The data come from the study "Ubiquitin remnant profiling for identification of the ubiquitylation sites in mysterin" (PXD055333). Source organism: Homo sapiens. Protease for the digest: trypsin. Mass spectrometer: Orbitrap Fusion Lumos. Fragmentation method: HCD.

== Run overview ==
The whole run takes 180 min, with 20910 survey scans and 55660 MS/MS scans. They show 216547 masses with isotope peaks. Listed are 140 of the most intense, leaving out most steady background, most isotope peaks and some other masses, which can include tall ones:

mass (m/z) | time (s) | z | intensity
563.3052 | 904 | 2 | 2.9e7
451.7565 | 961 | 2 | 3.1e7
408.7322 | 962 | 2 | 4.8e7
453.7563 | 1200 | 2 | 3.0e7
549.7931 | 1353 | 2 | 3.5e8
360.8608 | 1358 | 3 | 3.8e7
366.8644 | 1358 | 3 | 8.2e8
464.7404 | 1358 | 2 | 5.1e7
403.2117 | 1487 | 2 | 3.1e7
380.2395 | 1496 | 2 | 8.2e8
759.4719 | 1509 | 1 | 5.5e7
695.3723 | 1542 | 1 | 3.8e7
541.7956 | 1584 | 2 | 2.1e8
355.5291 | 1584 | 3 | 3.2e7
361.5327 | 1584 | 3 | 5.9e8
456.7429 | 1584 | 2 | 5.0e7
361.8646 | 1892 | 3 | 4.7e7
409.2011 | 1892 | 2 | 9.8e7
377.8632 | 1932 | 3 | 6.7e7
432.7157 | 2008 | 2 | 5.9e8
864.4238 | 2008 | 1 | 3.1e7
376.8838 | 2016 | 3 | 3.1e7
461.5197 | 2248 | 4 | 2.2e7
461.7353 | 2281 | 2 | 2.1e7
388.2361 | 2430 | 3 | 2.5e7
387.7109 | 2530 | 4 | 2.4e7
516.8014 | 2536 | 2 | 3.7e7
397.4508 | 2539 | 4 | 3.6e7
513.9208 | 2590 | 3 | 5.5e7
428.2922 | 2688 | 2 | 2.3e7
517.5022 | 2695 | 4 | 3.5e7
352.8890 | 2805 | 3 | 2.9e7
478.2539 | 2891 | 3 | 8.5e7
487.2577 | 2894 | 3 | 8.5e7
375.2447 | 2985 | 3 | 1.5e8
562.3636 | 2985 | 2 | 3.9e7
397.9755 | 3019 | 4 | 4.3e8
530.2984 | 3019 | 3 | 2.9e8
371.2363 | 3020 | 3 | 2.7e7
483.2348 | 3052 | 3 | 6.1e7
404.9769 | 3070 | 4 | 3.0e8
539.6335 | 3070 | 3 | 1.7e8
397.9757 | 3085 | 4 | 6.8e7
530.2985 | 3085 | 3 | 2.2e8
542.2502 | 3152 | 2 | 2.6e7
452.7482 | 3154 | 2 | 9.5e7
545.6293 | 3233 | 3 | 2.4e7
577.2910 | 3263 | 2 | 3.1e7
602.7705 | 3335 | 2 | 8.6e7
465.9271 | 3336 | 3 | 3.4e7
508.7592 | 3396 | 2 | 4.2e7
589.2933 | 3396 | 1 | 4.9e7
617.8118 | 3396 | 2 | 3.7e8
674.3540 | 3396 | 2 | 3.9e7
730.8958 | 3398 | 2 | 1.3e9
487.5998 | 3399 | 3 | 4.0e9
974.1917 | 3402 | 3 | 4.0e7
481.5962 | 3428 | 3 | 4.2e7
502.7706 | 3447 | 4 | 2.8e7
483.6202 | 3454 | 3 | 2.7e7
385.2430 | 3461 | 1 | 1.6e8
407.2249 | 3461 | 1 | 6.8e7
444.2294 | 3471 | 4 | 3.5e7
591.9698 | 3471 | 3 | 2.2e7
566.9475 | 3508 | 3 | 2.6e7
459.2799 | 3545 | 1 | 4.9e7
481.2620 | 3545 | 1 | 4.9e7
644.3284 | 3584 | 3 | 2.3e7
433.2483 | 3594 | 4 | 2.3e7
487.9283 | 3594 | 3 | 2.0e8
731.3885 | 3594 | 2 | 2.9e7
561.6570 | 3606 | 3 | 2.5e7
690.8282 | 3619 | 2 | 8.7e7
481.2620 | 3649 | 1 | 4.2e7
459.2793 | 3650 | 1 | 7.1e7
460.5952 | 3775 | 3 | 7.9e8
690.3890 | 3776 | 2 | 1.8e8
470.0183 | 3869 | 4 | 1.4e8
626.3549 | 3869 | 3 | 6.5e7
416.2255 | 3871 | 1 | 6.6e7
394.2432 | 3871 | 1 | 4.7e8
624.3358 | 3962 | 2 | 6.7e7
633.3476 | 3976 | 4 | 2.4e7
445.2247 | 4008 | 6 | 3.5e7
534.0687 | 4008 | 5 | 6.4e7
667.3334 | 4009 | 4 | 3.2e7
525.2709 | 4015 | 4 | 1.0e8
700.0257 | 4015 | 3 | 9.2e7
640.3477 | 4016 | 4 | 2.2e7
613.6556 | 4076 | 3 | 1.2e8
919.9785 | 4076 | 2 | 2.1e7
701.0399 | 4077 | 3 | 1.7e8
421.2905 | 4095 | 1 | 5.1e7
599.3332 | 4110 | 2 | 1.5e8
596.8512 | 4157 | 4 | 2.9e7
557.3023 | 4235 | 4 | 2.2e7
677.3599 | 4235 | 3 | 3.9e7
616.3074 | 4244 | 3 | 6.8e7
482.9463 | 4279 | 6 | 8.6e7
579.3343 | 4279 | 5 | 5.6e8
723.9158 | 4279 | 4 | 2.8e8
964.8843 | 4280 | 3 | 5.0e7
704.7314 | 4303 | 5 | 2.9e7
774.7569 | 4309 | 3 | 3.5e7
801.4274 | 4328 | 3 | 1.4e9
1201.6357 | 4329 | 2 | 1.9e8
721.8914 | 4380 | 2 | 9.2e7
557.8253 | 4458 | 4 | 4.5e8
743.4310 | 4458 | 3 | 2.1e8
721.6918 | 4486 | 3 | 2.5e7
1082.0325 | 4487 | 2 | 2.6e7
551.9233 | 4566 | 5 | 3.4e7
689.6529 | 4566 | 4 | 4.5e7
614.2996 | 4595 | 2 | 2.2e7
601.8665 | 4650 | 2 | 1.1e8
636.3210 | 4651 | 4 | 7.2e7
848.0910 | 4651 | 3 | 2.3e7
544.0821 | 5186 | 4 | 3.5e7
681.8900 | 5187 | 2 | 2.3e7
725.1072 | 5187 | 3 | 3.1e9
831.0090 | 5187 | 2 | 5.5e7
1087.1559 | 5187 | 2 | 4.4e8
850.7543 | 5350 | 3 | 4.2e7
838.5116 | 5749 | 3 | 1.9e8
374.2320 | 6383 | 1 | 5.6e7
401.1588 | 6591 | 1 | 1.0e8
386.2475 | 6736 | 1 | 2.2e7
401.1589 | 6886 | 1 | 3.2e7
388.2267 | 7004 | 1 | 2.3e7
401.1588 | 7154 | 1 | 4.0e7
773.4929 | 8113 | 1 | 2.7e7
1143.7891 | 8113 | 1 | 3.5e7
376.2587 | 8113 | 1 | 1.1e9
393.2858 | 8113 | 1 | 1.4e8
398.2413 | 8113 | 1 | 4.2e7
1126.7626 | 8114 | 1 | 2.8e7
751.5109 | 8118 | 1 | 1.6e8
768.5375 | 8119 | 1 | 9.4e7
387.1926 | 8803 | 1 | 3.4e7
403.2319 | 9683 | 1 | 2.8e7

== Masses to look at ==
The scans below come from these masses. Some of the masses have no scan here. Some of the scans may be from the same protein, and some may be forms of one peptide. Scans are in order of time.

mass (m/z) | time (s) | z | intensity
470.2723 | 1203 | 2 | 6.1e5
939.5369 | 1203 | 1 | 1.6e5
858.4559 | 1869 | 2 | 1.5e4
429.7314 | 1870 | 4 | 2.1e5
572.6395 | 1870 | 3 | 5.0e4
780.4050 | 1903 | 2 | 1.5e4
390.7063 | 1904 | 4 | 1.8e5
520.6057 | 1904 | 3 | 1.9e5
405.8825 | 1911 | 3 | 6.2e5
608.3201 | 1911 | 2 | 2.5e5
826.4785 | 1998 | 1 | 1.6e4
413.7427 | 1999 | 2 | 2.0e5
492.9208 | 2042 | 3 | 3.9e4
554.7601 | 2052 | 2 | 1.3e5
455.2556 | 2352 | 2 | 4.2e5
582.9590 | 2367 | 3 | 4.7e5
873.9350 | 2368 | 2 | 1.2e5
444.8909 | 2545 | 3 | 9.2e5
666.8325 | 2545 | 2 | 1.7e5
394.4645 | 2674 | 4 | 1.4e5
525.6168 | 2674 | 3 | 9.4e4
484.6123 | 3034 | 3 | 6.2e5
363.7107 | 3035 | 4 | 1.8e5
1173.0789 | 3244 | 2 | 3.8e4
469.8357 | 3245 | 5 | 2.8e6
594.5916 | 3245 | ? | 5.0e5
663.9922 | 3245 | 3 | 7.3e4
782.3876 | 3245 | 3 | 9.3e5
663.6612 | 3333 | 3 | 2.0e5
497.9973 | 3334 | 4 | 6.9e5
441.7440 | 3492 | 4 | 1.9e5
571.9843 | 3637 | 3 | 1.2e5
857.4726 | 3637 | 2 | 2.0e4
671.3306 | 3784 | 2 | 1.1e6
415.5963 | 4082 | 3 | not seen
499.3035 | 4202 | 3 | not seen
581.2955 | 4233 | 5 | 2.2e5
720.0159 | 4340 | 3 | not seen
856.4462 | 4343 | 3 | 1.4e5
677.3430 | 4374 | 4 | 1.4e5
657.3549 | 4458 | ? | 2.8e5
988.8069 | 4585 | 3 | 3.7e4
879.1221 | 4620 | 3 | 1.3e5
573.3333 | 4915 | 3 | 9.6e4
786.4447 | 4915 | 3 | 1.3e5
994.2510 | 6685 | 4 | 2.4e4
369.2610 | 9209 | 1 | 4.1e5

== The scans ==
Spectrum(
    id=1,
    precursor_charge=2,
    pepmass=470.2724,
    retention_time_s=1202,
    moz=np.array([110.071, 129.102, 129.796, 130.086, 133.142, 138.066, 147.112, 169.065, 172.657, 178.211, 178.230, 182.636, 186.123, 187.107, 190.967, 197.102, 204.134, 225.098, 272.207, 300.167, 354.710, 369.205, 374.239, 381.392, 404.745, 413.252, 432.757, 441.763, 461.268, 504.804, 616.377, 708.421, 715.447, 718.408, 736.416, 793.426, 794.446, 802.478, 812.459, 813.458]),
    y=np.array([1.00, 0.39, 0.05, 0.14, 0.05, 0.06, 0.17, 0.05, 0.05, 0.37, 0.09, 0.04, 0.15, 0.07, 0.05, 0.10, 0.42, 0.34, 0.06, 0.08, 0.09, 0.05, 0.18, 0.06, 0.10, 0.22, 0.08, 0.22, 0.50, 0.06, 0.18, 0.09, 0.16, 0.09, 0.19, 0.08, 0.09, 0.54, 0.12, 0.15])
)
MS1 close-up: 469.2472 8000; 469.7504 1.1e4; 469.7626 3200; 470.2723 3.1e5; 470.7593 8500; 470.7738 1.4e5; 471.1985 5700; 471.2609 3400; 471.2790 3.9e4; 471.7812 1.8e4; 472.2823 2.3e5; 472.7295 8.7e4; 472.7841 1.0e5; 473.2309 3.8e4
Fragment annotation:
147.11,y1
204.13,y2
374.24,y4
616.38,y5
715.45,y6
802.48,y7
225.10,b2
736.42,b6
793.43,b7
129.10,y1-H2O
130.09,y1-NH3
186.12,y2-H2O
187.11,y2-NH3
197.10,a2
461.27,p-H2O²⁺
300.17,int. K[GG]G
413.25,int. K[GG]GL
110.07,imm H
Proposed sequence: HSVK[GG]GLGK, 99%
Source protein: Poly [ADP-ribose] polymerase 1 (PARP1, P09874)

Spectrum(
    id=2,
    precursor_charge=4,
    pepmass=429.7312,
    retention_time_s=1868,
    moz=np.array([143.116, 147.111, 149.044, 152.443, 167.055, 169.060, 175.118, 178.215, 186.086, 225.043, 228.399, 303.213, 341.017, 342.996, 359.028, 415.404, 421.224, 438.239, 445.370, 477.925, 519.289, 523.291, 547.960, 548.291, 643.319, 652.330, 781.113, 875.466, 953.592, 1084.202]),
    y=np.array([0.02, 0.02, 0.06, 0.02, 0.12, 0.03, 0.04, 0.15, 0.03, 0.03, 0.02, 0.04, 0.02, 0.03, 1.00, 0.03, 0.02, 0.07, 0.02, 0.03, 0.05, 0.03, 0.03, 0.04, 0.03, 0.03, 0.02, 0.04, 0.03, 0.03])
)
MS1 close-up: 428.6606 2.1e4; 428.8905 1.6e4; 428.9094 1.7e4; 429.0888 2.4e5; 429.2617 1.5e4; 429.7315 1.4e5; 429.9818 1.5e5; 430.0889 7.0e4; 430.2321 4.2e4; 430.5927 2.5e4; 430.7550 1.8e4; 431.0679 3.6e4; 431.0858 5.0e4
Fragment annotation:
175.12,y1
303.21,y2
519.29,y4
875.47,y6
438.24,y6²⁺
523.29,y8²⁺
652.33,y10²⁺
477.93,y11³⁺
186.09,b2
421.22,b8²⁺
643.32,y10-H2O²⁺
169.06,b2-NH3
Proposed sequence: GQVKEEGINK[GG]SEKR, 99%
Source protein: Poly [ADP-ribose] polymerase 1 (PARP1, P09874)

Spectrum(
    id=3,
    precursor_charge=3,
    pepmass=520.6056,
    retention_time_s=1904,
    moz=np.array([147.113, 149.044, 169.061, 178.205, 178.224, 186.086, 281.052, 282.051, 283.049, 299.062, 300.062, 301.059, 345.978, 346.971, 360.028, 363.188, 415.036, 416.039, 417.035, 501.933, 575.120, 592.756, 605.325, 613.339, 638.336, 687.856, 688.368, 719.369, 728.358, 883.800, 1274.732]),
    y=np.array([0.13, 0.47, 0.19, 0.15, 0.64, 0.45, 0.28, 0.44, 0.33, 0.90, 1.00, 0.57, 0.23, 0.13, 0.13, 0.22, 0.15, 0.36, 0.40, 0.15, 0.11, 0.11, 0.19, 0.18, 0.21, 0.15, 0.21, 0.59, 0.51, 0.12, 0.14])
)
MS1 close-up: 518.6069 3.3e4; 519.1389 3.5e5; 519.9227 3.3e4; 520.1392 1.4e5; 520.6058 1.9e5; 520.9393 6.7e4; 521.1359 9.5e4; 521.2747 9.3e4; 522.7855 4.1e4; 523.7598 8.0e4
Compared with scan 2, this peptide measures about 156.10 Da lighter. Recurring here: that scan's b2. Shifted by that mass: that scan's y2 to 147.11 (y1 here), y4 to 363.19 (y3 here), y6 to 719.37 (y5 here).
Fragment annotation:
147.11,y1
363.19,y3
605.33,y4
719.37,y5
638.34,y10²⁺
186.09,b2
728.36,b7
169.06,b2-NH3
Proposed sequence: GQVKEEGINK[GG]SEK, 99%
Source protein: Poly [ADP-ribose] polymerase 1 (PARP1, P09874)

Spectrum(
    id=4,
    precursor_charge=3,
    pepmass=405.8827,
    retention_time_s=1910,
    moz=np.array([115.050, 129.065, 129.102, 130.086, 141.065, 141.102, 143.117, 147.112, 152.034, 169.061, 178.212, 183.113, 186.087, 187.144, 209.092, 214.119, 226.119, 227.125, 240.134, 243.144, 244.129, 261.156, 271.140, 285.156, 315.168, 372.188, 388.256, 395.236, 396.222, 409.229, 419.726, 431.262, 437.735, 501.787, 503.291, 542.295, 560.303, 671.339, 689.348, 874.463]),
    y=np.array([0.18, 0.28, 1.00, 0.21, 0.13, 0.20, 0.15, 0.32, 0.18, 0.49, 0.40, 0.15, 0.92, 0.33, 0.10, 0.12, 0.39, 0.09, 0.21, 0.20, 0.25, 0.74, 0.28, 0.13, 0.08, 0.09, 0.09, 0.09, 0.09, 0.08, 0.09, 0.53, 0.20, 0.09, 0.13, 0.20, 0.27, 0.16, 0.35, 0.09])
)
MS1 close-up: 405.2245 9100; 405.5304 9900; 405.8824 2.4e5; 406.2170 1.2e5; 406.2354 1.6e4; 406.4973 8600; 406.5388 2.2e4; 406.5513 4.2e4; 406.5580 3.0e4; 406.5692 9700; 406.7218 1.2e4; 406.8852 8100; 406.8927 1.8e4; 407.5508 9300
Relative to scan 3, the neutral mass is about 344.17 Da lighter. Recurring here: scan 3's b2 and y1. Shifted by that mass: that scan's y4 to 261.16 (y2 here).
Fragment annotation:
147.11,y1
261.16,y2
431.26,y4
560.30,y5
689.35,y6
186.09,b2
285.16,b3
129.10,y1-H2O
130.09,y1-NH3
243.14,y2-H2O
244.13,y2-NH3
542.30,y5-H2O
671.34,y6-H2O
169.06,b2-NH3
372.19,int. K[GG]E
Proposed sequence: GQVK[GG]EEGINK, 99%
Source protein: Poly [ADP-ribose] polymerase 1 (PARP1, P09874)

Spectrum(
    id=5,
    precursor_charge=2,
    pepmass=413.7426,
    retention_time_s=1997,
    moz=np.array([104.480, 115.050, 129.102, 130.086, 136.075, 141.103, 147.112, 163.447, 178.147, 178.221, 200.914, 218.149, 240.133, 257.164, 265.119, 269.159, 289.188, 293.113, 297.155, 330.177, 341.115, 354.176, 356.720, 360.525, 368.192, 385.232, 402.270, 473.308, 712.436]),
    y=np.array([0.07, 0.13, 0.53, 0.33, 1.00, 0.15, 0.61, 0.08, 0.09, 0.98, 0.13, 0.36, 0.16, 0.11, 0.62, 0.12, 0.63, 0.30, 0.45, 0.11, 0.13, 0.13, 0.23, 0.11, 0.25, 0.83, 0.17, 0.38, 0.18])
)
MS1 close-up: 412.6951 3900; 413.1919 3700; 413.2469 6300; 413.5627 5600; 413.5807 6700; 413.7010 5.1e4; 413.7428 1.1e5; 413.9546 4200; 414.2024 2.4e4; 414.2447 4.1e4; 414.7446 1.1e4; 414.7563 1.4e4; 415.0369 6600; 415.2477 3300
Fragment annotation:
147.11,y1
218.15,y2
289.19,y3
402.27,y4
473.31,y5
354.18,b2
129.10,y1-H2O
130.09,y1-NH3
Proposed sequence: [Gln->pyro-Glu]-QK[GG]AIAAK, 99%
Source protein: Outer kinetochore KNL1 complex subunit ZWINT (ZWINT, O95229)

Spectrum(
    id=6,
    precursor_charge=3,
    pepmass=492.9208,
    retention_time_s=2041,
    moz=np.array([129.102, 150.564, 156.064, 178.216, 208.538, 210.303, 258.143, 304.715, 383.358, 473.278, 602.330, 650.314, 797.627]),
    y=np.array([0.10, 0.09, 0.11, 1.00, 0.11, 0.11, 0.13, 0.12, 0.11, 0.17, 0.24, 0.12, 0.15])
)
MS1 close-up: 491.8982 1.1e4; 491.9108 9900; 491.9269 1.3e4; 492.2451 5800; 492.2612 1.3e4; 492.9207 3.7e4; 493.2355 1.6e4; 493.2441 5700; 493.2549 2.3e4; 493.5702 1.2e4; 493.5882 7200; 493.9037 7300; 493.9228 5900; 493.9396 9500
Fragment annotation:
473.28,y4
602.33,y5
Proposed sequence: KM[Oxidation]EEVK[GG]EANIR, 50%; else K[GG]M[Oxidation]EEVKEANIR, 10%
Too few site-determining ions to place the modification firmly.
Source protein: Poly [ADP-ribose] polymerase 1 (PARP1, P09874), if the peptide is right

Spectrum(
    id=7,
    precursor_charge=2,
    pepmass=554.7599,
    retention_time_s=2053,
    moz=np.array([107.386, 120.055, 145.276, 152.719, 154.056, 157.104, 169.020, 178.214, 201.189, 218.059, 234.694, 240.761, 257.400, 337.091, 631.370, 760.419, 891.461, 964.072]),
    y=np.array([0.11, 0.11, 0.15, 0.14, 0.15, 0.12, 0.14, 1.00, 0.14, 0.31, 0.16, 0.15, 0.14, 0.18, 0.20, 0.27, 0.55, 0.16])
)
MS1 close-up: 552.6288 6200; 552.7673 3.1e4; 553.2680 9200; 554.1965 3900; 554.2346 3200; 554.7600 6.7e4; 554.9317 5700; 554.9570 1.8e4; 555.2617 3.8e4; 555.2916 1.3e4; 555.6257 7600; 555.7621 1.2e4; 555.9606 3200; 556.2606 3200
Fragment annotation:
631.37,y4
760.42,y5
891.46,y6
218.06,b2
Proposed sequence: GC[Carbamidomethyl]MEK[GG]IEK, 65%; else GC[Carbamidomethyl]MEKIEK[GG], 25%
Too few site-determining ions to place the modification firmly.
Source protein: Poly [ADP-ribose] polymerase 1 (PARP1, P09874)

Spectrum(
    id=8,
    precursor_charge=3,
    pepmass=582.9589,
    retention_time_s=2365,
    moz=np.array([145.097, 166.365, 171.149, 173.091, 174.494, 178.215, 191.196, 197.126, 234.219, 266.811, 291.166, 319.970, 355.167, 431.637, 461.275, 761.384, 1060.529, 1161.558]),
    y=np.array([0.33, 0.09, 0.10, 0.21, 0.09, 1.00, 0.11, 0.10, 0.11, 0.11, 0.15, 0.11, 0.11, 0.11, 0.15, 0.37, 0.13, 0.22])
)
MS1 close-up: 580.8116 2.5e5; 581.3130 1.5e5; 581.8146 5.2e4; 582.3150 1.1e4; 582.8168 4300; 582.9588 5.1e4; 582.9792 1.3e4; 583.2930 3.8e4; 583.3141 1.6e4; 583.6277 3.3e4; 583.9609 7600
Fragment annotation:
291.17,y3
461.28,y5
761.38,y8
1060.53,y10
173.09,b2
355.17,b4-H2O
145.10,a2
Proposed sequence: TAEAGGVTGK[GG]GQDGIGSK, 90%
Source protein: Poly [ADP-ribose] polymerase 1 (PARP1, P09874)

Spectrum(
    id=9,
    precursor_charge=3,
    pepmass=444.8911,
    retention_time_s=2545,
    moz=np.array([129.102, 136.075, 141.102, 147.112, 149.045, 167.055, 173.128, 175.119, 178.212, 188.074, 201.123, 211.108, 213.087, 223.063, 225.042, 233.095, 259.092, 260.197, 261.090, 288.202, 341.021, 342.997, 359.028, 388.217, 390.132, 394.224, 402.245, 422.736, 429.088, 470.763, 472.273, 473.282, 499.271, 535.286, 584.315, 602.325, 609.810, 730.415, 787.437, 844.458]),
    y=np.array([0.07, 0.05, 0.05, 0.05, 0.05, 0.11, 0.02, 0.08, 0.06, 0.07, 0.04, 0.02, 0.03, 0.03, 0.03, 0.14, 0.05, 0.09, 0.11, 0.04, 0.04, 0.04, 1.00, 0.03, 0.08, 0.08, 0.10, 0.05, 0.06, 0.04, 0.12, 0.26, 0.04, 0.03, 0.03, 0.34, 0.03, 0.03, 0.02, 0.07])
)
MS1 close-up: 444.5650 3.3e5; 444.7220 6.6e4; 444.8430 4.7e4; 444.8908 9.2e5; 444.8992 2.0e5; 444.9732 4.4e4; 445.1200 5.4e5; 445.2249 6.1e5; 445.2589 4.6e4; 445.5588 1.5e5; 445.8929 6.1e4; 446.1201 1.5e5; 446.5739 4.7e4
Fragment annotation:
175.12,y1
288.20,y2
402.25,y3
473.28,y4
602.33,y5
844.46,y6
422.74,y6²⁺
472.27,y7²⁺
261.09,b2
390.13,b3
584.32,y5-H2O
233.10,a2
Proposed sequence: MEEVK[GG]EANIR, 99%
Source protein: Poly [ADP-ribose] polymerase 1 (PARP1, P09874)

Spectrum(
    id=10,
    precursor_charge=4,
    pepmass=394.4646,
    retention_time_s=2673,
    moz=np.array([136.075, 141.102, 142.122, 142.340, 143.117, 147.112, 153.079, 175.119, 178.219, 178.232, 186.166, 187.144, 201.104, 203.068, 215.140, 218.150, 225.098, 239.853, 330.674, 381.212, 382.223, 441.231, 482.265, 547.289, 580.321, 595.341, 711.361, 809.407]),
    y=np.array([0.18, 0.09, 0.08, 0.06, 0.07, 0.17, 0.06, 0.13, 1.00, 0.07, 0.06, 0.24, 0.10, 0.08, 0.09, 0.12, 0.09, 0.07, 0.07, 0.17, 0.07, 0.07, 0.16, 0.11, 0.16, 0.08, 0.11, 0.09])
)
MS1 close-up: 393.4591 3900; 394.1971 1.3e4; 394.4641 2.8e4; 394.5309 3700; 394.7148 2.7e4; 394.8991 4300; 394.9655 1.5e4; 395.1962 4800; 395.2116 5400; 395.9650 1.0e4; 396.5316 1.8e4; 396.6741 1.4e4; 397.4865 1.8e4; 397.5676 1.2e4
Fragment annotation:
147.11,y1
218.15,y2
381.21,y3
482.27,y4
595.34,y5
215.14,b2
547.29,b9²⁺
187.14,a2
136.08,imm Y
Proposed sequence: ITPSHAMK[GG]ITYAK, 99%
Source protein: U2 small nuclear ribonucleoprotein B'' (SNRPB2, P08579)

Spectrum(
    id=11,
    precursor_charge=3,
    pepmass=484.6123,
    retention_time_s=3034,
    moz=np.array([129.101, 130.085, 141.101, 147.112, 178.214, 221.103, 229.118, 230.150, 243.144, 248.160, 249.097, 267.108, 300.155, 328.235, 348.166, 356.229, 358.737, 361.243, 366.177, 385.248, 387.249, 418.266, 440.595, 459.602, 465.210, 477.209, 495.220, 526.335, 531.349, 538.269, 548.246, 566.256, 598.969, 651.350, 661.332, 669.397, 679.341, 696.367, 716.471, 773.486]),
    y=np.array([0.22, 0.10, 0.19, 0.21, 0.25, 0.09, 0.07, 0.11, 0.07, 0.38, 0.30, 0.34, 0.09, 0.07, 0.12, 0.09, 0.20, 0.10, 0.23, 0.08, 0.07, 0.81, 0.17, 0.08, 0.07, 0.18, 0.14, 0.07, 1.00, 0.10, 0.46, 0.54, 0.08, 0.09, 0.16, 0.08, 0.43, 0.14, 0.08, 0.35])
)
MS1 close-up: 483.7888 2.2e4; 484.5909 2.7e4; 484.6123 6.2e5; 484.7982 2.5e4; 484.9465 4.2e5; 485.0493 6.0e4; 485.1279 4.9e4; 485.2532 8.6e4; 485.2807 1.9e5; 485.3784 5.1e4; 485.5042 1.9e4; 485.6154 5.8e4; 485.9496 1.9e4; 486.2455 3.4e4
Fragment annotation:
147.11,y1
248.16,y2
361.24,y3
418.27,y4
531.35,y5
773.49,y6
387.25,y6²⁺
267.11,b2
366.18,b3
495.22,b4
566.26,b5
679.34,b6
129.10,y1-H2O
130.09,y1-NH3
230.15,y2-H2O
249.10,b2-H2O
348.17,b3-H2O
477.21,b4-H2O
548.25,b5-H2O
661.33,b6-H2O
229.12,int. VE
300.16,int. VEA
328.24,int. IK[GG]-CO
356.23,int. IK[GG]
526.34,int. IK[GG]IG
Proposed sequence: EHVEAIK[GG]IGLTK, 99%
Source protein: Outer kinetochore KNL1 complex subunit ZWINT (ZWINT, O95229)

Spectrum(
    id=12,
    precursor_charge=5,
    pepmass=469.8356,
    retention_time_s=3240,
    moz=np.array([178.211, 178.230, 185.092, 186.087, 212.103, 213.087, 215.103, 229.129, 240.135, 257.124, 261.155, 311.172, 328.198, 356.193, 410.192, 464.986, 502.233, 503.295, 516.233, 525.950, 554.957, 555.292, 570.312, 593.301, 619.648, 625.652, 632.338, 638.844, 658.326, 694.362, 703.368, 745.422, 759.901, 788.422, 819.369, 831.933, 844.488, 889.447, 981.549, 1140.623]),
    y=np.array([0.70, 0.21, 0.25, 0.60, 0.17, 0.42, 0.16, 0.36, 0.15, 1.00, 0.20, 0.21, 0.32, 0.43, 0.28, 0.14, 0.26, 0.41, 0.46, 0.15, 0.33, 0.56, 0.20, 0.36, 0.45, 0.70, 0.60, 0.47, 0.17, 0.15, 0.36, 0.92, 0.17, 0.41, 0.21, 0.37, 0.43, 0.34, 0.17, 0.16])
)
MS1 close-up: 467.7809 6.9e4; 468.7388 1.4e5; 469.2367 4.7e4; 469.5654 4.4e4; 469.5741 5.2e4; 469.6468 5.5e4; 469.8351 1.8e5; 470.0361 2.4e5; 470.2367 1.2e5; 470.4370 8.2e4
Fragment annotation:
261.16,y3
503.30,y4
632.34,y5
745.42,y6
844.49,y7
981.55,y8
570.31,y10²⁺
638.84,y11²⁺
703.37,y12²⁺
759.90,y13²⁺
788.42,y14²⁺
525.95,y14³⁺
831.93,y15²⁺
554.96,y15³⁺
889.45,y16²⁺
593.30,y16³⁺
625.65,y17³⁺
186.09,b3
257.12,b4
356.19,b5
694.36,y12-H2O²⁺
229.13,a4
328.20,a5
185.09,int. DP-CO
213.09,int. DP
215.10,int. VD
555.29,y15³⁺ 13C
Proposed sequence: GGAAVDPDSGLEHSAHVLEK[GG]GGK, 98%
Source protein: Poly [ADP-ribose] polymerase 1 (PARP1, P09874)

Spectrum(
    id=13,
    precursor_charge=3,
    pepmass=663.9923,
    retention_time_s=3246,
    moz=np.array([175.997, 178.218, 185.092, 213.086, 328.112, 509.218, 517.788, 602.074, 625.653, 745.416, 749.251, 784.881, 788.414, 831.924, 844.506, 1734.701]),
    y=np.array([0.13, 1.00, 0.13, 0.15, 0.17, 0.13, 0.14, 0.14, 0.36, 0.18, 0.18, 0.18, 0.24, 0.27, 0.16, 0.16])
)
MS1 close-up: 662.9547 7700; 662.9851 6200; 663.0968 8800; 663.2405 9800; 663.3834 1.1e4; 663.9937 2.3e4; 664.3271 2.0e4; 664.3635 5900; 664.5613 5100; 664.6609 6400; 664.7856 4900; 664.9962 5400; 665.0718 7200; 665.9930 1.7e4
Against scan 12, the neutral mass is about 355.19 Da lighter. The two peak together, so the shorter may have broken off the longer in the ion source. Recurring here: that scan's y6, y14²⁺ and y15²⁺.
Fragment annotation:
745.42,y6
788.41,y14²⁺
831.92,y15²⁺
213.09,b2
328.11,b3
517.79,y9-H2O²⁺
185.09,a2
Proposed sequence: DPDSGLEHSAHVLEK[GG]GGK, 55%; else DPDSGLEHSAHVLEKGGK[GG], 5%
Too few site-determining ions to place the modification firmly.
Source protein: Poly [ADP-ribose] polymerase 1 (PARP1, P09874), if the peptide is right

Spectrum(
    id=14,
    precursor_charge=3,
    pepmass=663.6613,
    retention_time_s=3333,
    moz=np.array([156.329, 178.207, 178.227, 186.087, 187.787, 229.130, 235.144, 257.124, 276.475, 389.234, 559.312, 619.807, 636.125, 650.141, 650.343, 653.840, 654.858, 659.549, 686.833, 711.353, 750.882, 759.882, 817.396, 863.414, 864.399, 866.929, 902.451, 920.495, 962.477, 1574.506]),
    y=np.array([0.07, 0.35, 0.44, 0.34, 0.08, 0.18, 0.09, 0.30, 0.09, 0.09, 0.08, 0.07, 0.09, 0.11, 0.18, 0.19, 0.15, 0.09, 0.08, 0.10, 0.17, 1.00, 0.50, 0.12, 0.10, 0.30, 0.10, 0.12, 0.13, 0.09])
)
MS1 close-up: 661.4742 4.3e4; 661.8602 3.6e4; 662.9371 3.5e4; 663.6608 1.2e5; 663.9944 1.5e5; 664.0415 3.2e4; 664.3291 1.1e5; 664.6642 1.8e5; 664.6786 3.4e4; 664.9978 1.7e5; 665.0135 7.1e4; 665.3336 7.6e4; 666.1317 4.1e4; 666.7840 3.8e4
Compared with scan 12, this peptide measures about 356.18 Da lighter. Shared peaks include that scan's b3 and b4. Moved by the same mass, divided by the ion's charge: that scan's y6 to 389.23 (y3 here), y15²⁺ to 653.84 (y12²⁺ here), y16²⁺ to 711.35 (y13²⁺ here).
Fragment annotation:
389.23,y3
920.50,y8
653.84,y12²⁺
711.35,y13²⁺
759.88,y14²⁺
817.40,y15²⁺
866.93,y16²⁺
902.45,y17²⁺
186.09,b3
257.12,b4
750.88,y14-H2O²⁺
229.13,a4
Proposed sequence: GGAAVDPDSGLEHSAHVLEK, 90%
Source protein: Poly [ADP-ribose] polymerase 1 (PARP1, P09874)

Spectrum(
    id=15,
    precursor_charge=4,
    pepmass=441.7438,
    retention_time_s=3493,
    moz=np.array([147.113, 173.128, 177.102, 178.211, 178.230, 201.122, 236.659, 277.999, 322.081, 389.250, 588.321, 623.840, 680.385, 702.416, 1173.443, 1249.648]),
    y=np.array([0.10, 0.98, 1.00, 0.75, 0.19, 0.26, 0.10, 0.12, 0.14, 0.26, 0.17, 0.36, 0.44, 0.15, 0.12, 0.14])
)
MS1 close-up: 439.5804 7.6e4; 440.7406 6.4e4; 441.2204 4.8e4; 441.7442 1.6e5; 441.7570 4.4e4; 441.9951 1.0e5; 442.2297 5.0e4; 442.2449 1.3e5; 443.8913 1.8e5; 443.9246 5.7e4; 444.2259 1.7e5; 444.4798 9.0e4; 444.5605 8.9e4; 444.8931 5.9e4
Fragment annotation:
147.11,y1
389.25,y2
702.42,y5
588.32,y9²⁺
623.84,y10²⁺
680.39,y11²⁺
177.10,a2
173.13,int. SL-CO
201.12,int. SL
Proposed sequence: GFSLLATEDKEALK[GG]K, 85%
Source protein: Poly [ADP-ribose] polymerase 1 (PARP1, P09874)

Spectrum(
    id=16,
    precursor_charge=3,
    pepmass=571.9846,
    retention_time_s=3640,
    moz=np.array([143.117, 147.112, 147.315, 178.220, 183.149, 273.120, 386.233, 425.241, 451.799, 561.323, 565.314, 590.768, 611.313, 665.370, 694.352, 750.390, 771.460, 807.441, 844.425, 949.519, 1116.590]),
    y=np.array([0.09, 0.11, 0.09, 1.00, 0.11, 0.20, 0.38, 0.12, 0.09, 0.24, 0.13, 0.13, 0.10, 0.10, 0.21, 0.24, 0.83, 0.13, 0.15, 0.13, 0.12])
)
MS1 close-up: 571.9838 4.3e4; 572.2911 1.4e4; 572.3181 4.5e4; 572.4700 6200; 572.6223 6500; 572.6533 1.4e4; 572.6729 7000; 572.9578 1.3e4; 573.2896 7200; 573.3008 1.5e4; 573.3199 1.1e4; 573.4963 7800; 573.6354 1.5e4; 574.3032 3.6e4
Fragment annotation:
147.11,y1
561.32,y5
771.46,y7
386.23,y7²⁺
273.12,b3
844.43,b7
611.31,b5-NH3
425.24,int. PLVD
Proposed sequence: SGQIK[GG]SEVPLVDVTK, 90%
Source protein: Unconventional myosin-Ib (MYO1B, O43795)

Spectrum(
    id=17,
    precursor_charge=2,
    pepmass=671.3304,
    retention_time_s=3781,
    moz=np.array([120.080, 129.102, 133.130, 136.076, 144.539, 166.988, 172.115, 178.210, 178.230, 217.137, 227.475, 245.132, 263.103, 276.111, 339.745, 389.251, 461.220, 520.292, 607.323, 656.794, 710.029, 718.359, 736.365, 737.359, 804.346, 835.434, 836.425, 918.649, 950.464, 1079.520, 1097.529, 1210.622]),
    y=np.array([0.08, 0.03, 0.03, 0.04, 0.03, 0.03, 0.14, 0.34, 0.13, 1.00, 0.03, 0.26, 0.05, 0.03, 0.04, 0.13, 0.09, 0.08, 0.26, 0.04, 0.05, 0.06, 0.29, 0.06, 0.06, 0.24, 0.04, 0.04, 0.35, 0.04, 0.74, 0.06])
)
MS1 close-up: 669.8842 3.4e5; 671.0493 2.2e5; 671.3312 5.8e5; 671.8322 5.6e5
Fragment annotation:
389.25,y2
520.29,y3
607.32,y4
736.37,y5
835.43,y6
950.46,y7
1097.53,y8
1210.62,y9
245.13,b2
129.10,y1-H2O
718.36,y5-H2O
1079.52,y8-H2O
217.14,a2
263.10,int. FD
461.22,int. SMK[GG]
120.08,imm F
Proposed sequence: MIFDVESMK[GG]K, 95%
Source protein: Poly [ADP-ribose] polymerase 1 (PARP1, P09874)

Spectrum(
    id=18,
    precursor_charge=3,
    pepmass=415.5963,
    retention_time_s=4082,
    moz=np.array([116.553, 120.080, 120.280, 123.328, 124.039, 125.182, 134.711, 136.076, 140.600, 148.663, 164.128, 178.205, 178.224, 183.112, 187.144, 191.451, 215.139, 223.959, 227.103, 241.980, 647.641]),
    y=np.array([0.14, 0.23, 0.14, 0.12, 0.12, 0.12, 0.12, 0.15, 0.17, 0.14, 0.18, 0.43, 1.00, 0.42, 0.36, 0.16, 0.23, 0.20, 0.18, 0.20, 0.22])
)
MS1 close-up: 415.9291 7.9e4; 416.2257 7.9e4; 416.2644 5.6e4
Fragment annotation: none
Proposed sequence: none found

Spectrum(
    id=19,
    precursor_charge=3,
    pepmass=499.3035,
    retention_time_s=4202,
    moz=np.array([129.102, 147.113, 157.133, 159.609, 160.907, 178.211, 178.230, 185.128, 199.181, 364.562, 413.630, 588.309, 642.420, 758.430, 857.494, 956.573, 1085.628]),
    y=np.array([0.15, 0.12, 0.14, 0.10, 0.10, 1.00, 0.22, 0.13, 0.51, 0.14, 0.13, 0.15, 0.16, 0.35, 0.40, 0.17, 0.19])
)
Fragment annotation:
758.43,y5
857.49,y6
956.57,y7
1085.63,y8
199.18,a2
Proposed sequence: IIIAEVVNK[GG]INR, 90%
Source protein: Unconventional myosin-Ib (MYO1B, O43795)

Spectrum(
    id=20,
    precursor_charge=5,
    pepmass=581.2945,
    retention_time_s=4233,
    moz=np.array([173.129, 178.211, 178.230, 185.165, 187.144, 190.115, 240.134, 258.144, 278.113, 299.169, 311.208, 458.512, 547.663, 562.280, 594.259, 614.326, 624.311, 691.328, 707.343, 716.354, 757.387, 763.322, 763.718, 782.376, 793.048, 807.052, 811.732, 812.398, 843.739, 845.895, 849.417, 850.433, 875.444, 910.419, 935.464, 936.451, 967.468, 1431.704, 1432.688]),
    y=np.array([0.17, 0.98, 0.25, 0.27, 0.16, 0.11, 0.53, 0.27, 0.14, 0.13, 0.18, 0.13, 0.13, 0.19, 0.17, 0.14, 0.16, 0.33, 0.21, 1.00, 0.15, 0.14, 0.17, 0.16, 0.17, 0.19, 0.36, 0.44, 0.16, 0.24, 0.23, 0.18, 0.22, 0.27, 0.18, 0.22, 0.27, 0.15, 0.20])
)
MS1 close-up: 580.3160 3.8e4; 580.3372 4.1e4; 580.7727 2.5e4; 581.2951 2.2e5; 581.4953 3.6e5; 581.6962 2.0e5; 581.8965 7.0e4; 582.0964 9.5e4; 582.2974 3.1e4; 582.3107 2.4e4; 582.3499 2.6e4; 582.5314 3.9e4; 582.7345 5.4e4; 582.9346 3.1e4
Fragment annotation:
562.28,y4
691.33,y5
875.44,y7
624.31,y10²⁺
1431.70,y12
716.35,y12²⁺
845.90,y14²⁺
910.42,y15²⁺
763.72,y18³⁺
811.73,y20³⁺
849.42,y21³⁺
258.14,b3
707.34,y12-H2O²⁺
240.13,b3-H2O
Proposed sequence: VGTVIGSNK[GG]LEQMPSKEDAIEHFMK, 90%
Source protein: Poly [ADP-ribose] polymerase 1 (PARP1, P09874)

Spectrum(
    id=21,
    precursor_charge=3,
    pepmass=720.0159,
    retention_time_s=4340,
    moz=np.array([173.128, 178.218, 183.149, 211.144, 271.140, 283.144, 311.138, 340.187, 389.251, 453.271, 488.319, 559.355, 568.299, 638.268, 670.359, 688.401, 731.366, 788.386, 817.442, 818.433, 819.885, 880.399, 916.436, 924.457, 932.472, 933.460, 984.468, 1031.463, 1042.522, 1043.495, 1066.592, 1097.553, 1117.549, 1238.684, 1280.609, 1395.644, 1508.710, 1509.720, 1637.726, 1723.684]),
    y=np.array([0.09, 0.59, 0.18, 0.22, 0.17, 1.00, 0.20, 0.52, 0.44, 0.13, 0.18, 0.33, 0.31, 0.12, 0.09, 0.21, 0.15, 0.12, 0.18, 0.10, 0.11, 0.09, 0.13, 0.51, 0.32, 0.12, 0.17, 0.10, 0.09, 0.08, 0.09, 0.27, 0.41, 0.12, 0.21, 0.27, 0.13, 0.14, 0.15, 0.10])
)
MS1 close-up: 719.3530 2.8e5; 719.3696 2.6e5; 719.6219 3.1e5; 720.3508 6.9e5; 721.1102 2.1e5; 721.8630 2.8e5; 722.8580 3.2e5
Fragment annotation:
389.25,y2
488.32,y3
559.36,y4
688.40,y5
817.44,y6
932.47,y7
1117.55,y9
1280.61,y10
1395.64,y11
1508.71,y12
924.46,y15²⁺
311.14,b2
1042.52,y8-H2O
1043.50,y8-NH3
283.14,a2
183.15,int. PL-CO
211.14,int. PL
340.19,int. PLE
453.27,int. PLEI
568.30,int. PLEID
731.37,int. PLEIDY
1509.72,y12 13C
Proposed sequence: FYPLEIDYGQDEEAVK[GG]K, 98%
Source protein: Poly [ADP-ribose] polymerase 1 (PARP1, P09874)

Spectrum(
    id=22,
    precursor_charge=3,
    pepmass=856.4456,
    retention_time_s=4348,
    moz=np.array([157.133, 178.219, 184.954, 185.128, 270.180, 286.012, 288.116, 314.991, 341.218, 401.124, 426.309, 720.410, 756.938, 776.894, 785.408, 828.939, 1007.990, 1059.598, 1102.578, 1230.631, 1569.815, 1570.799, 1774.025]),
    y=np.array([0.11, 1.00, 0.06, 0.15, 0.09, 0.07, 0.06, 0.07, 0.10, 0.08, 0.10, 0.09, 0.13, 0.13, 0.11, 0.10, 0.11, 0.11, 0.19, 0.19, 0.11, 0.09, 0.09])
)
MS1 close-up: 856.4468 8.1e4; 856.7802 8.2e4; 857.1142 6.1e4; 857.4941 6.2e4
Fragment annotation:
1102.58,y8
1230.63,y9
1569.82,y12
785.41,y12²⁺
828.94,y13²⁺
1007.99,y16²⁺
185.13,b2
341.22,b4
776.89,y12-NH3²⁺
157.13,a2
270.18,int. LVG
Proposed sequence: ALVGLVNDESPEIQAQC[Carbamidomethyl]NK[GG]VLR, 90%
Source protein: TELO2-interacting protein 1 homolog (TTI1, O43156)

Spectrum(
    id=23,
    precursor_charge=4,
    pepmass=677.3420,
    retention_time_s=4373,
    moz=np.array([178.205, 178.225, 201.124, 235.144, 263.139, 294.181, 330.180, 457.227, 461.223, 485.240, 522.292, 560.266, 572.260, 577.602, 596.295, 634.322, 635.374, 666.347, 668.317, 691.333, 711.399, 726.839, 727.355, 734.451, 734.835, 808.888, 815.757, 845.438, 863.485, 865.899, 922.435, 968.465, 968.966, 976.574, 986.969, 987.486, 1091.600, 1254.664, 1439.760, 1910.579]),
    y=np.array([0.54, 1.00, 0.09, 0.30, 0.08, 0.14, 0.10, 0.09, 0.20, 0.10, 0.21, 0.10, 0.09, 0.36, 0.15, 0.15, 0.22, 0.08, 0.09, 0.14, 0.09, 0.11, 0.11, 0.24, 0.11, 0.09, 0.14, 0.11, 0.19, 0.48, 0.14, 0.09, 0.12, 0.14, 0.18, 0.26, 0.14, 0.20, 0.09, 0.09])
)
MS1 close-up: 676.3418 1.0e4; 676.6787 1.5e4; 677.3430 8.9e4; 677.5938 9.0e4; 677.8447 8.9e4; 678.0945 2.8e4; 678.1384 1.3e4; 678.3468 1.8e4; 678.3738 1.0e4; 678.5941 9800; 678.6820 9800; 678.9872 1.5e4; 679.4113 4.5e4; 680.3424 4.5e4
Fragment annotation:
294.18,y2
522.29,y4
635.37,y5
734.45,y6
863.49,y7
976.57,y8
1091.60,y9
1254.66,y10
1439.76,y12
263.14,b2
634.32,b10²⁺
691.33,b11²⁺
461.22,b11³⁺
726.84,b12²⁺
865.90,b14²⁺
577.60,b14³⁺
922.44,b15²⁺
986.97,b16²⁺
235.14,a2
457.23,int. DLEV
Proposed sequence: YVK[GG]NTHATTHNAYDLEVIDIFK, 99%
Source protein: Poly [ADP-ribose] polymerase 1 (PARP1, P09874)

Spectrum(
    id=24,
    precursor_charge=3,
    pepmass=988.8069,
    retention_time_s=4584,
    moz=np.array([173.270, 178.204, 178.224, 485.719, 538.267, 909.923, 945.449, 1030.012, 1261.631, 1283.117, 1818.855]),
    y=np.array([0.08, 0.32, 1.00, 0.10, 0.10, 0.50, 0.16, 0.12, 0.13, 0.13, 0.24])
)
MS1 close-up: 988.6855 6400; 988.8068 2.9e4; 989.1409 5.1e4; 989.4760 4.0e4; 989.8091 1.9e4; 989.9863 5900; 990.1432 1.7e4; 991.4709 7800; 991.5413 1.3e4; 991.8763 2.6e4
Fragment annotation:
1261.63,y9
1818.86,y15
909.92,y15²⁺
945.45,y16²⁺
Proposed sequence: VSGSATGTVSDLAPGQSGMDDMK[GG]LLEQR, 60%
Source protein: Pre-mRNA-splicing factor SYF1 (XAB2, Q9HCS7), if the peptide is right

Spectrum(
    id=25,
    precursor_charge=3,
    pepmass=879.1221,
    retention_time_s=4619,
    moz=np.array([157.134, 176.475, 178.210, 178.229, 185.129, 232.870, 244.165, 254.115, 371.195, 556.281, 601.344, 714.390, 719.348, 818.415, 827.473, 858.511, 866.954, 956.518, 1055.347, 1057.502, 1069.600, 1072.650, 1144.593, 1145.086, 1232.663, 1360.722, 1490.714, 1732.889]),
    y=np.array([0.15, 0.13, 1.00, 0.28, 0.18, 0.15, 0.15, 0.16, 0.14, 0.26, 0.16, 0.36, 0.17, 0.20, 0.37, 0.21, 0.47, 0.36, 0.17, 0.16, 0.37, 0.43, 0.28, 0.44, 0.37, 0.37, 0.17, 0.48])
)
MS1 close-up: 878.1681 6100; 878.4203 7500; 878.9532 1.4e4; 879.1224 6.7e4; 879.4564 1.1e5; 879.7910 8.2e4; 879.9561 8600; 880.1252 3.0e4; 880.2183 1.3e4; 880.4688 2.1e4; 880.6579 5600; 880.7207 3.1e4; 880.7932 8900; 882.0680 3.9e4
Fragment annotation:
244.17,y2
714.39,y5
827.47,y6
956.52,y7
1069.60,y8
1232.66,y9
1360.72,y11
1732.89,y14
866.95,y14²⁺
1144.59,y20²⁺
185.13,b2
157.13,a2
371.20,int. PSSV
1145.09,y20²⁺ 13C
Proposed sequence: ALYPSSVGQPFQGAYLEINK[GG]NPK, 99%
Source protein: Unconventional myosin-Ib (MYO1B, O43795)

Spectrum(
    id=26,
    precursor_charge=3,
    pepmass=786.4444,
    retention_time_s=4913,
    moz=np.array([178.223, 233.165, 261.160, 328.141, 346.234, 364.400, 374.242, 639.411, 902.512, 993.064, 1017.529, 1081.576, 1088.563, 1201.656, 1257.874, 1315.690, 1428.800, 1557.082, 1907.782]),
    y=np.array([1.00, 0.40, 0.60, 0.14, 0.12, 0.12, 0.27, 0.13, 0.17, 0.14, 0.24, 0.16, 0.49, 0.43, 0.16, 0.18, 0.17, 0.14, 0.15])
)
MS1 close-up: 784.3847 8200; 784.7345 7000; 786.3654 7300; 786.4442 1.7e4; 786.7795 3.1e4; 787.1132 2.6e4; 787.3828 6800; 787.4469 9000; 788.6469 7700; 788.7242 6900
Fragment annotation:
902.51,y7
1017.53,y8
1088.56,y9
1201.66,y10
261.16,b2
374.24,b3
233.17,a2
Proposed sequence: IFLLTNNNLLLADQK[GG]SGQIK, 90%
Source protein: Unconventional myosin-Ib (MYO1B, O43795)

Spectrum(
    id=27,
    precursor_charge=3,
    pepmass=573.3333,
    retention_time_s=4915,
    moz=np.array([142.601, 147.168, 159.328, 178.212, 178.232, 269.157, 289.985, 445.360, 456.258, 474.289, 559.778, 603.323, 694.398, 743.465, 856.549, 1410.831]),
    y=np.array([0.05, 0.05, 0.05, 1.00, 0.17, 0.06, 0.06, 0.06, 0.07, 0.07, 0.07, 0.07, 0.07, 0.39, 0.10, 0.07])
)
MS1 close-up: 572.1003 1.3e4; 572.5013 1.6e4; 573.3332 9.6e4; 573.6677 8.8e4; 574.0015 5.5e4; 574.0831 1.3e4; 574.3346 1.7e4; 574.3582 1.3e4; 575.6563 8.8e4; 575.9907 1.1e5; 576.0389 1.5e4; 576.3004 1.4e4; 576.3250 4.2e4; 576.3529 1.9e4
Fragment annotation:
474.29,y4
743.47,y7
856.55,y8
456.26,b4
603.32,b5
Proposed sequence: GGK[GG]VFSATLGLVDIVK, 90%
Source protein: Poly [ADP-ribose] polymerase 1 (PARP1, P09874)

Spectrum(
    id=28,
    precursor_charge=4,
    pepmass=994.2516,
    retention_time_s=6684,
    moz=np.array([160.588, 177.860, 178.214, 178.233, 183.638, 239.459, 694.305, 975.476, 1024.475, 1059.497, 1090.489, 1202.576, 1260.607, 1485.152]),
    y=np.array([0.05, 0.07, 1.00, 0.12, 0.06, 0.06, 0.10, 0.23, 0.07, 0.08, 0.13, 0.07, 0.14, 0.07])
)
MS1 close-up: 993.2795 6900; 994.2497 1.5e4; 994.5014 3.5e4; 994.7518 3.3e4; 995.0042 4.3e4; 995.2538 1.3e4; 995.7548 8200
Fragment annotation:
694.31,y6
975.48,y9
1090.49,y10
1260.61,y12
1059.50,y19²⁺
Proposed sequence: LLC[Carbamidomethyl]SQLQVADFLQNILAQEDTAK[GG]GLDPLASEDTSR, 60%
Source protein: Outer kinetochore KNL1 complex subunit ZWINT (ZWINT, O95229), if the peptide is right

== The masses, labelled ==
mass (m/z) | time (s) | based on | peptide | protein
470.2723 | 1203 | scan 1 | HSVK[GG]GLGK | PARP1
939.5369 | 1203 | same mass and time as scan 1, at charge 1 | HSVK[GG]GLGK | PARP1
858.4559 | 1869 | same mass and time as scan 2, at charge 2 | GQVKEEGINK[GG]SEKR | PARP1
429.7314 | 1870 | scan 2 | GQVKEEGINK[GG]SEKR | PARP1
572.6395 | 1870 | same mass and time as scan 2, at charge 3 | GQVKEEGINK[GG]SEKR | PARP1
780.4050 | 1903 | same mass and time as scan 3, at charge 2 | GQVKEEGINK[GG]SEK | PARP1
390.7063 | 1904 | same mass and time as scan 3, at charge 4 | GQVKEEGINK[GG]SEK | PARP1
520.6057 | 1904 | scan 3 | GQVKEEGINK[GG]SEK | PARP1
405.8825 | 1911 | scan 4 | GQVK[GG]EEGINK | PARP1
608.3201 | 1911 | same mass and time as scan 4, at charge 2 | GQVK[GG]EEGINK | PARP1
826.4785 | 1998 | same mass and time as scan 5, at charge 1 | [Gln->pyro-Glu]-QK[GG]AIAAK | ZWINT
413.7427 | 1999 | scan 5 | [Gln->pyro-Glu]-QK[GG]AIAAK | ZWINT
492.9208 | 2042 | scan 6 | KM[Oxidation]EEVK[GG]EANIR (uncertain) | PARP1, if the peptide is right
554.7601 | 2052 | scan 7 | GC[Carbamidomethyl]MEK[GG]IEK (site uncertain) | PARP1
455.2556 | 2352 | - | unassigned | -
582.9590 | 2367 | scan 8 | TAEAGGVTGK[GG]GQDGIGSK | PARP1
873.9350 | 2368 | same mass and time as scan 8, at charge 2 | TAEAGGVTGK[GG]GQDGIGSK | PARP1
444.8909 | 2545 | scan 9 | MEEVK[GG]EANIR | PARP1
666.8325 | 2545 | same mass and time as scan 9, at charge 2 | MEEVK[GG]EANIR | PARP1
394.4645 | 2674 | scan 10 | ITPSHAMK[GG]ITYAK | SNRPB2
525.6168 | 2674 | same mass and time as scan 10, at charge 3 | ITPSHAMK[GG]ITYAK | SNRPB2
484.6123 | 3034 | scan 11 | EHVEAIK[GG]IGLTK | ZWINT
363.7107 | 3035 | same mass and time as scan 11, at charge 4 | EHVEAIK[GG]IGLTK | ZWINT
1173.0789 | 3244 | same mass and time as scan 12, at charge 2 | GGAAVDPDSGLEHSAHVLEK[GG]GGK | PARP1
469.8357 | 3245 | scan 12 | GGAAVDPDSGLEHSAHVLEK[GG]GGK | PARP1
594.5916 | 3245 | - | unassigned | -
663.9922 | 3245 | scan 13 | DPDSGLEHSAHVLEK[GG]GGK (uncertain) | PARP1, if the peptide is right
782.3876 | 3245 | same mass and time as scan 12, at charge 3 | GGAAVDPDSGLEHSAHVLEK[GG]GGK | PARP1
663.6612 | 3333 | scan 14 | GGAAVDPDSGLEHSAHVLEK | PARP1
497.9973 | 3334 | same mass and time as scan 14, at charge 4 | GGAAVDPDSGLEHSAHVLEK | PARP1
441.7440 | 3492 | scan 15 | GFSLLATEDKEALK[GG]K | PARP1
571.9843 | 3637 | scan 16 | SGQIK[GG]SEVPLVDVTK | MYO1B
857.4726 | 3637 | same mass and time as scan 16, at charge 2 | SGQIK[GG]SEVPLVDVTK | MYO1B
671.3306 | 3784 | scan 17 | MIFDVESMK[GG]K | PARP1
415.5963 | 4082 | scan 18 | unassigned | -
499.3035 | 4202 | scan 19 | IIIAEVVNK[GG]INR | MYO1B
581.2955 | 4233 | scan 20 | VGTVIGSNK[GG]LEQMPSKEDAIEHFMK | PARP1
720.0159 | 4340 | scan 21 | FYPLEIDYGQDEEAVK[GG]K | PARP1
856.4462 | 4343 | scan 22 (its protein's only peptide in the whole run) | ALVGLVNDESPEIQAQC[Carbamidomethyl]NK[GG]VLR | TTI1 (rests on one peptide)
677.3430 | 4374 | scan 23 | YVK[GG]NTHATTHNAYDLEVIDIFK | PARP1
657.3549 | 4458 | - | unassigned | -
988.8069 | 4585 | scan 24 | VSGSATGTVSDLAPGQSGMDDMK[GG]LLEQR (uncertain) | XAB2, if the peptide is right
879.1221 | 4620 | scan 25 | ALYPSSVGQPFQGAYLEINK[GG]NPK | MYO1B
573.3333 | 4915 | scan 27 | GGK[GG]VFSATLGLVDIVK | PARP1
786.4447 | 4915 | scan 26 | IFLLTNNNLLLADQK[GG]SGQIK | MYO1B
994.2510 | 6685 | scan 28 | LLC[Carbamidomethyl]SQLQVADFLQNILAQEDTAK[GG]GLDPLASEDTSR (uncertain) | ZWINT, if the peptide is right
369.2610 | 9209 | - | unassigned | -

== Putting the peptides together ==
- Scans 1, 2, 3, 4, 7, 8, 9, 12, 14, 15, 17, 20, 21, 23 and 27: 15 peptides of Poly [ADP-ribose] polymerase 1 (PARP1, P09874). These scans cover residues 88-105, 127-134, 183-197, 443-452, 509-522, 529-564, 592-616, 638-654, 675-684, 817-838 and 946-953 of its 1014 residues. Scans 6 and 13 may belong here too.
- Scans 5 and 11: 2 peptides of Outer kinetochore KNL1 complex subunit ZWINT (ZWINT, O95229). These scans cover residues 87-93 and 105-116 of its 277 residues. Scan 28 may belong here too.
- Scans 16, 19, 25 and 26: 4 peptides of Unconventional myosin-Ib (MYO1B, O43795). These scans cover residues 953-975, 987-998 and 1007-1036 of its 1136 residues.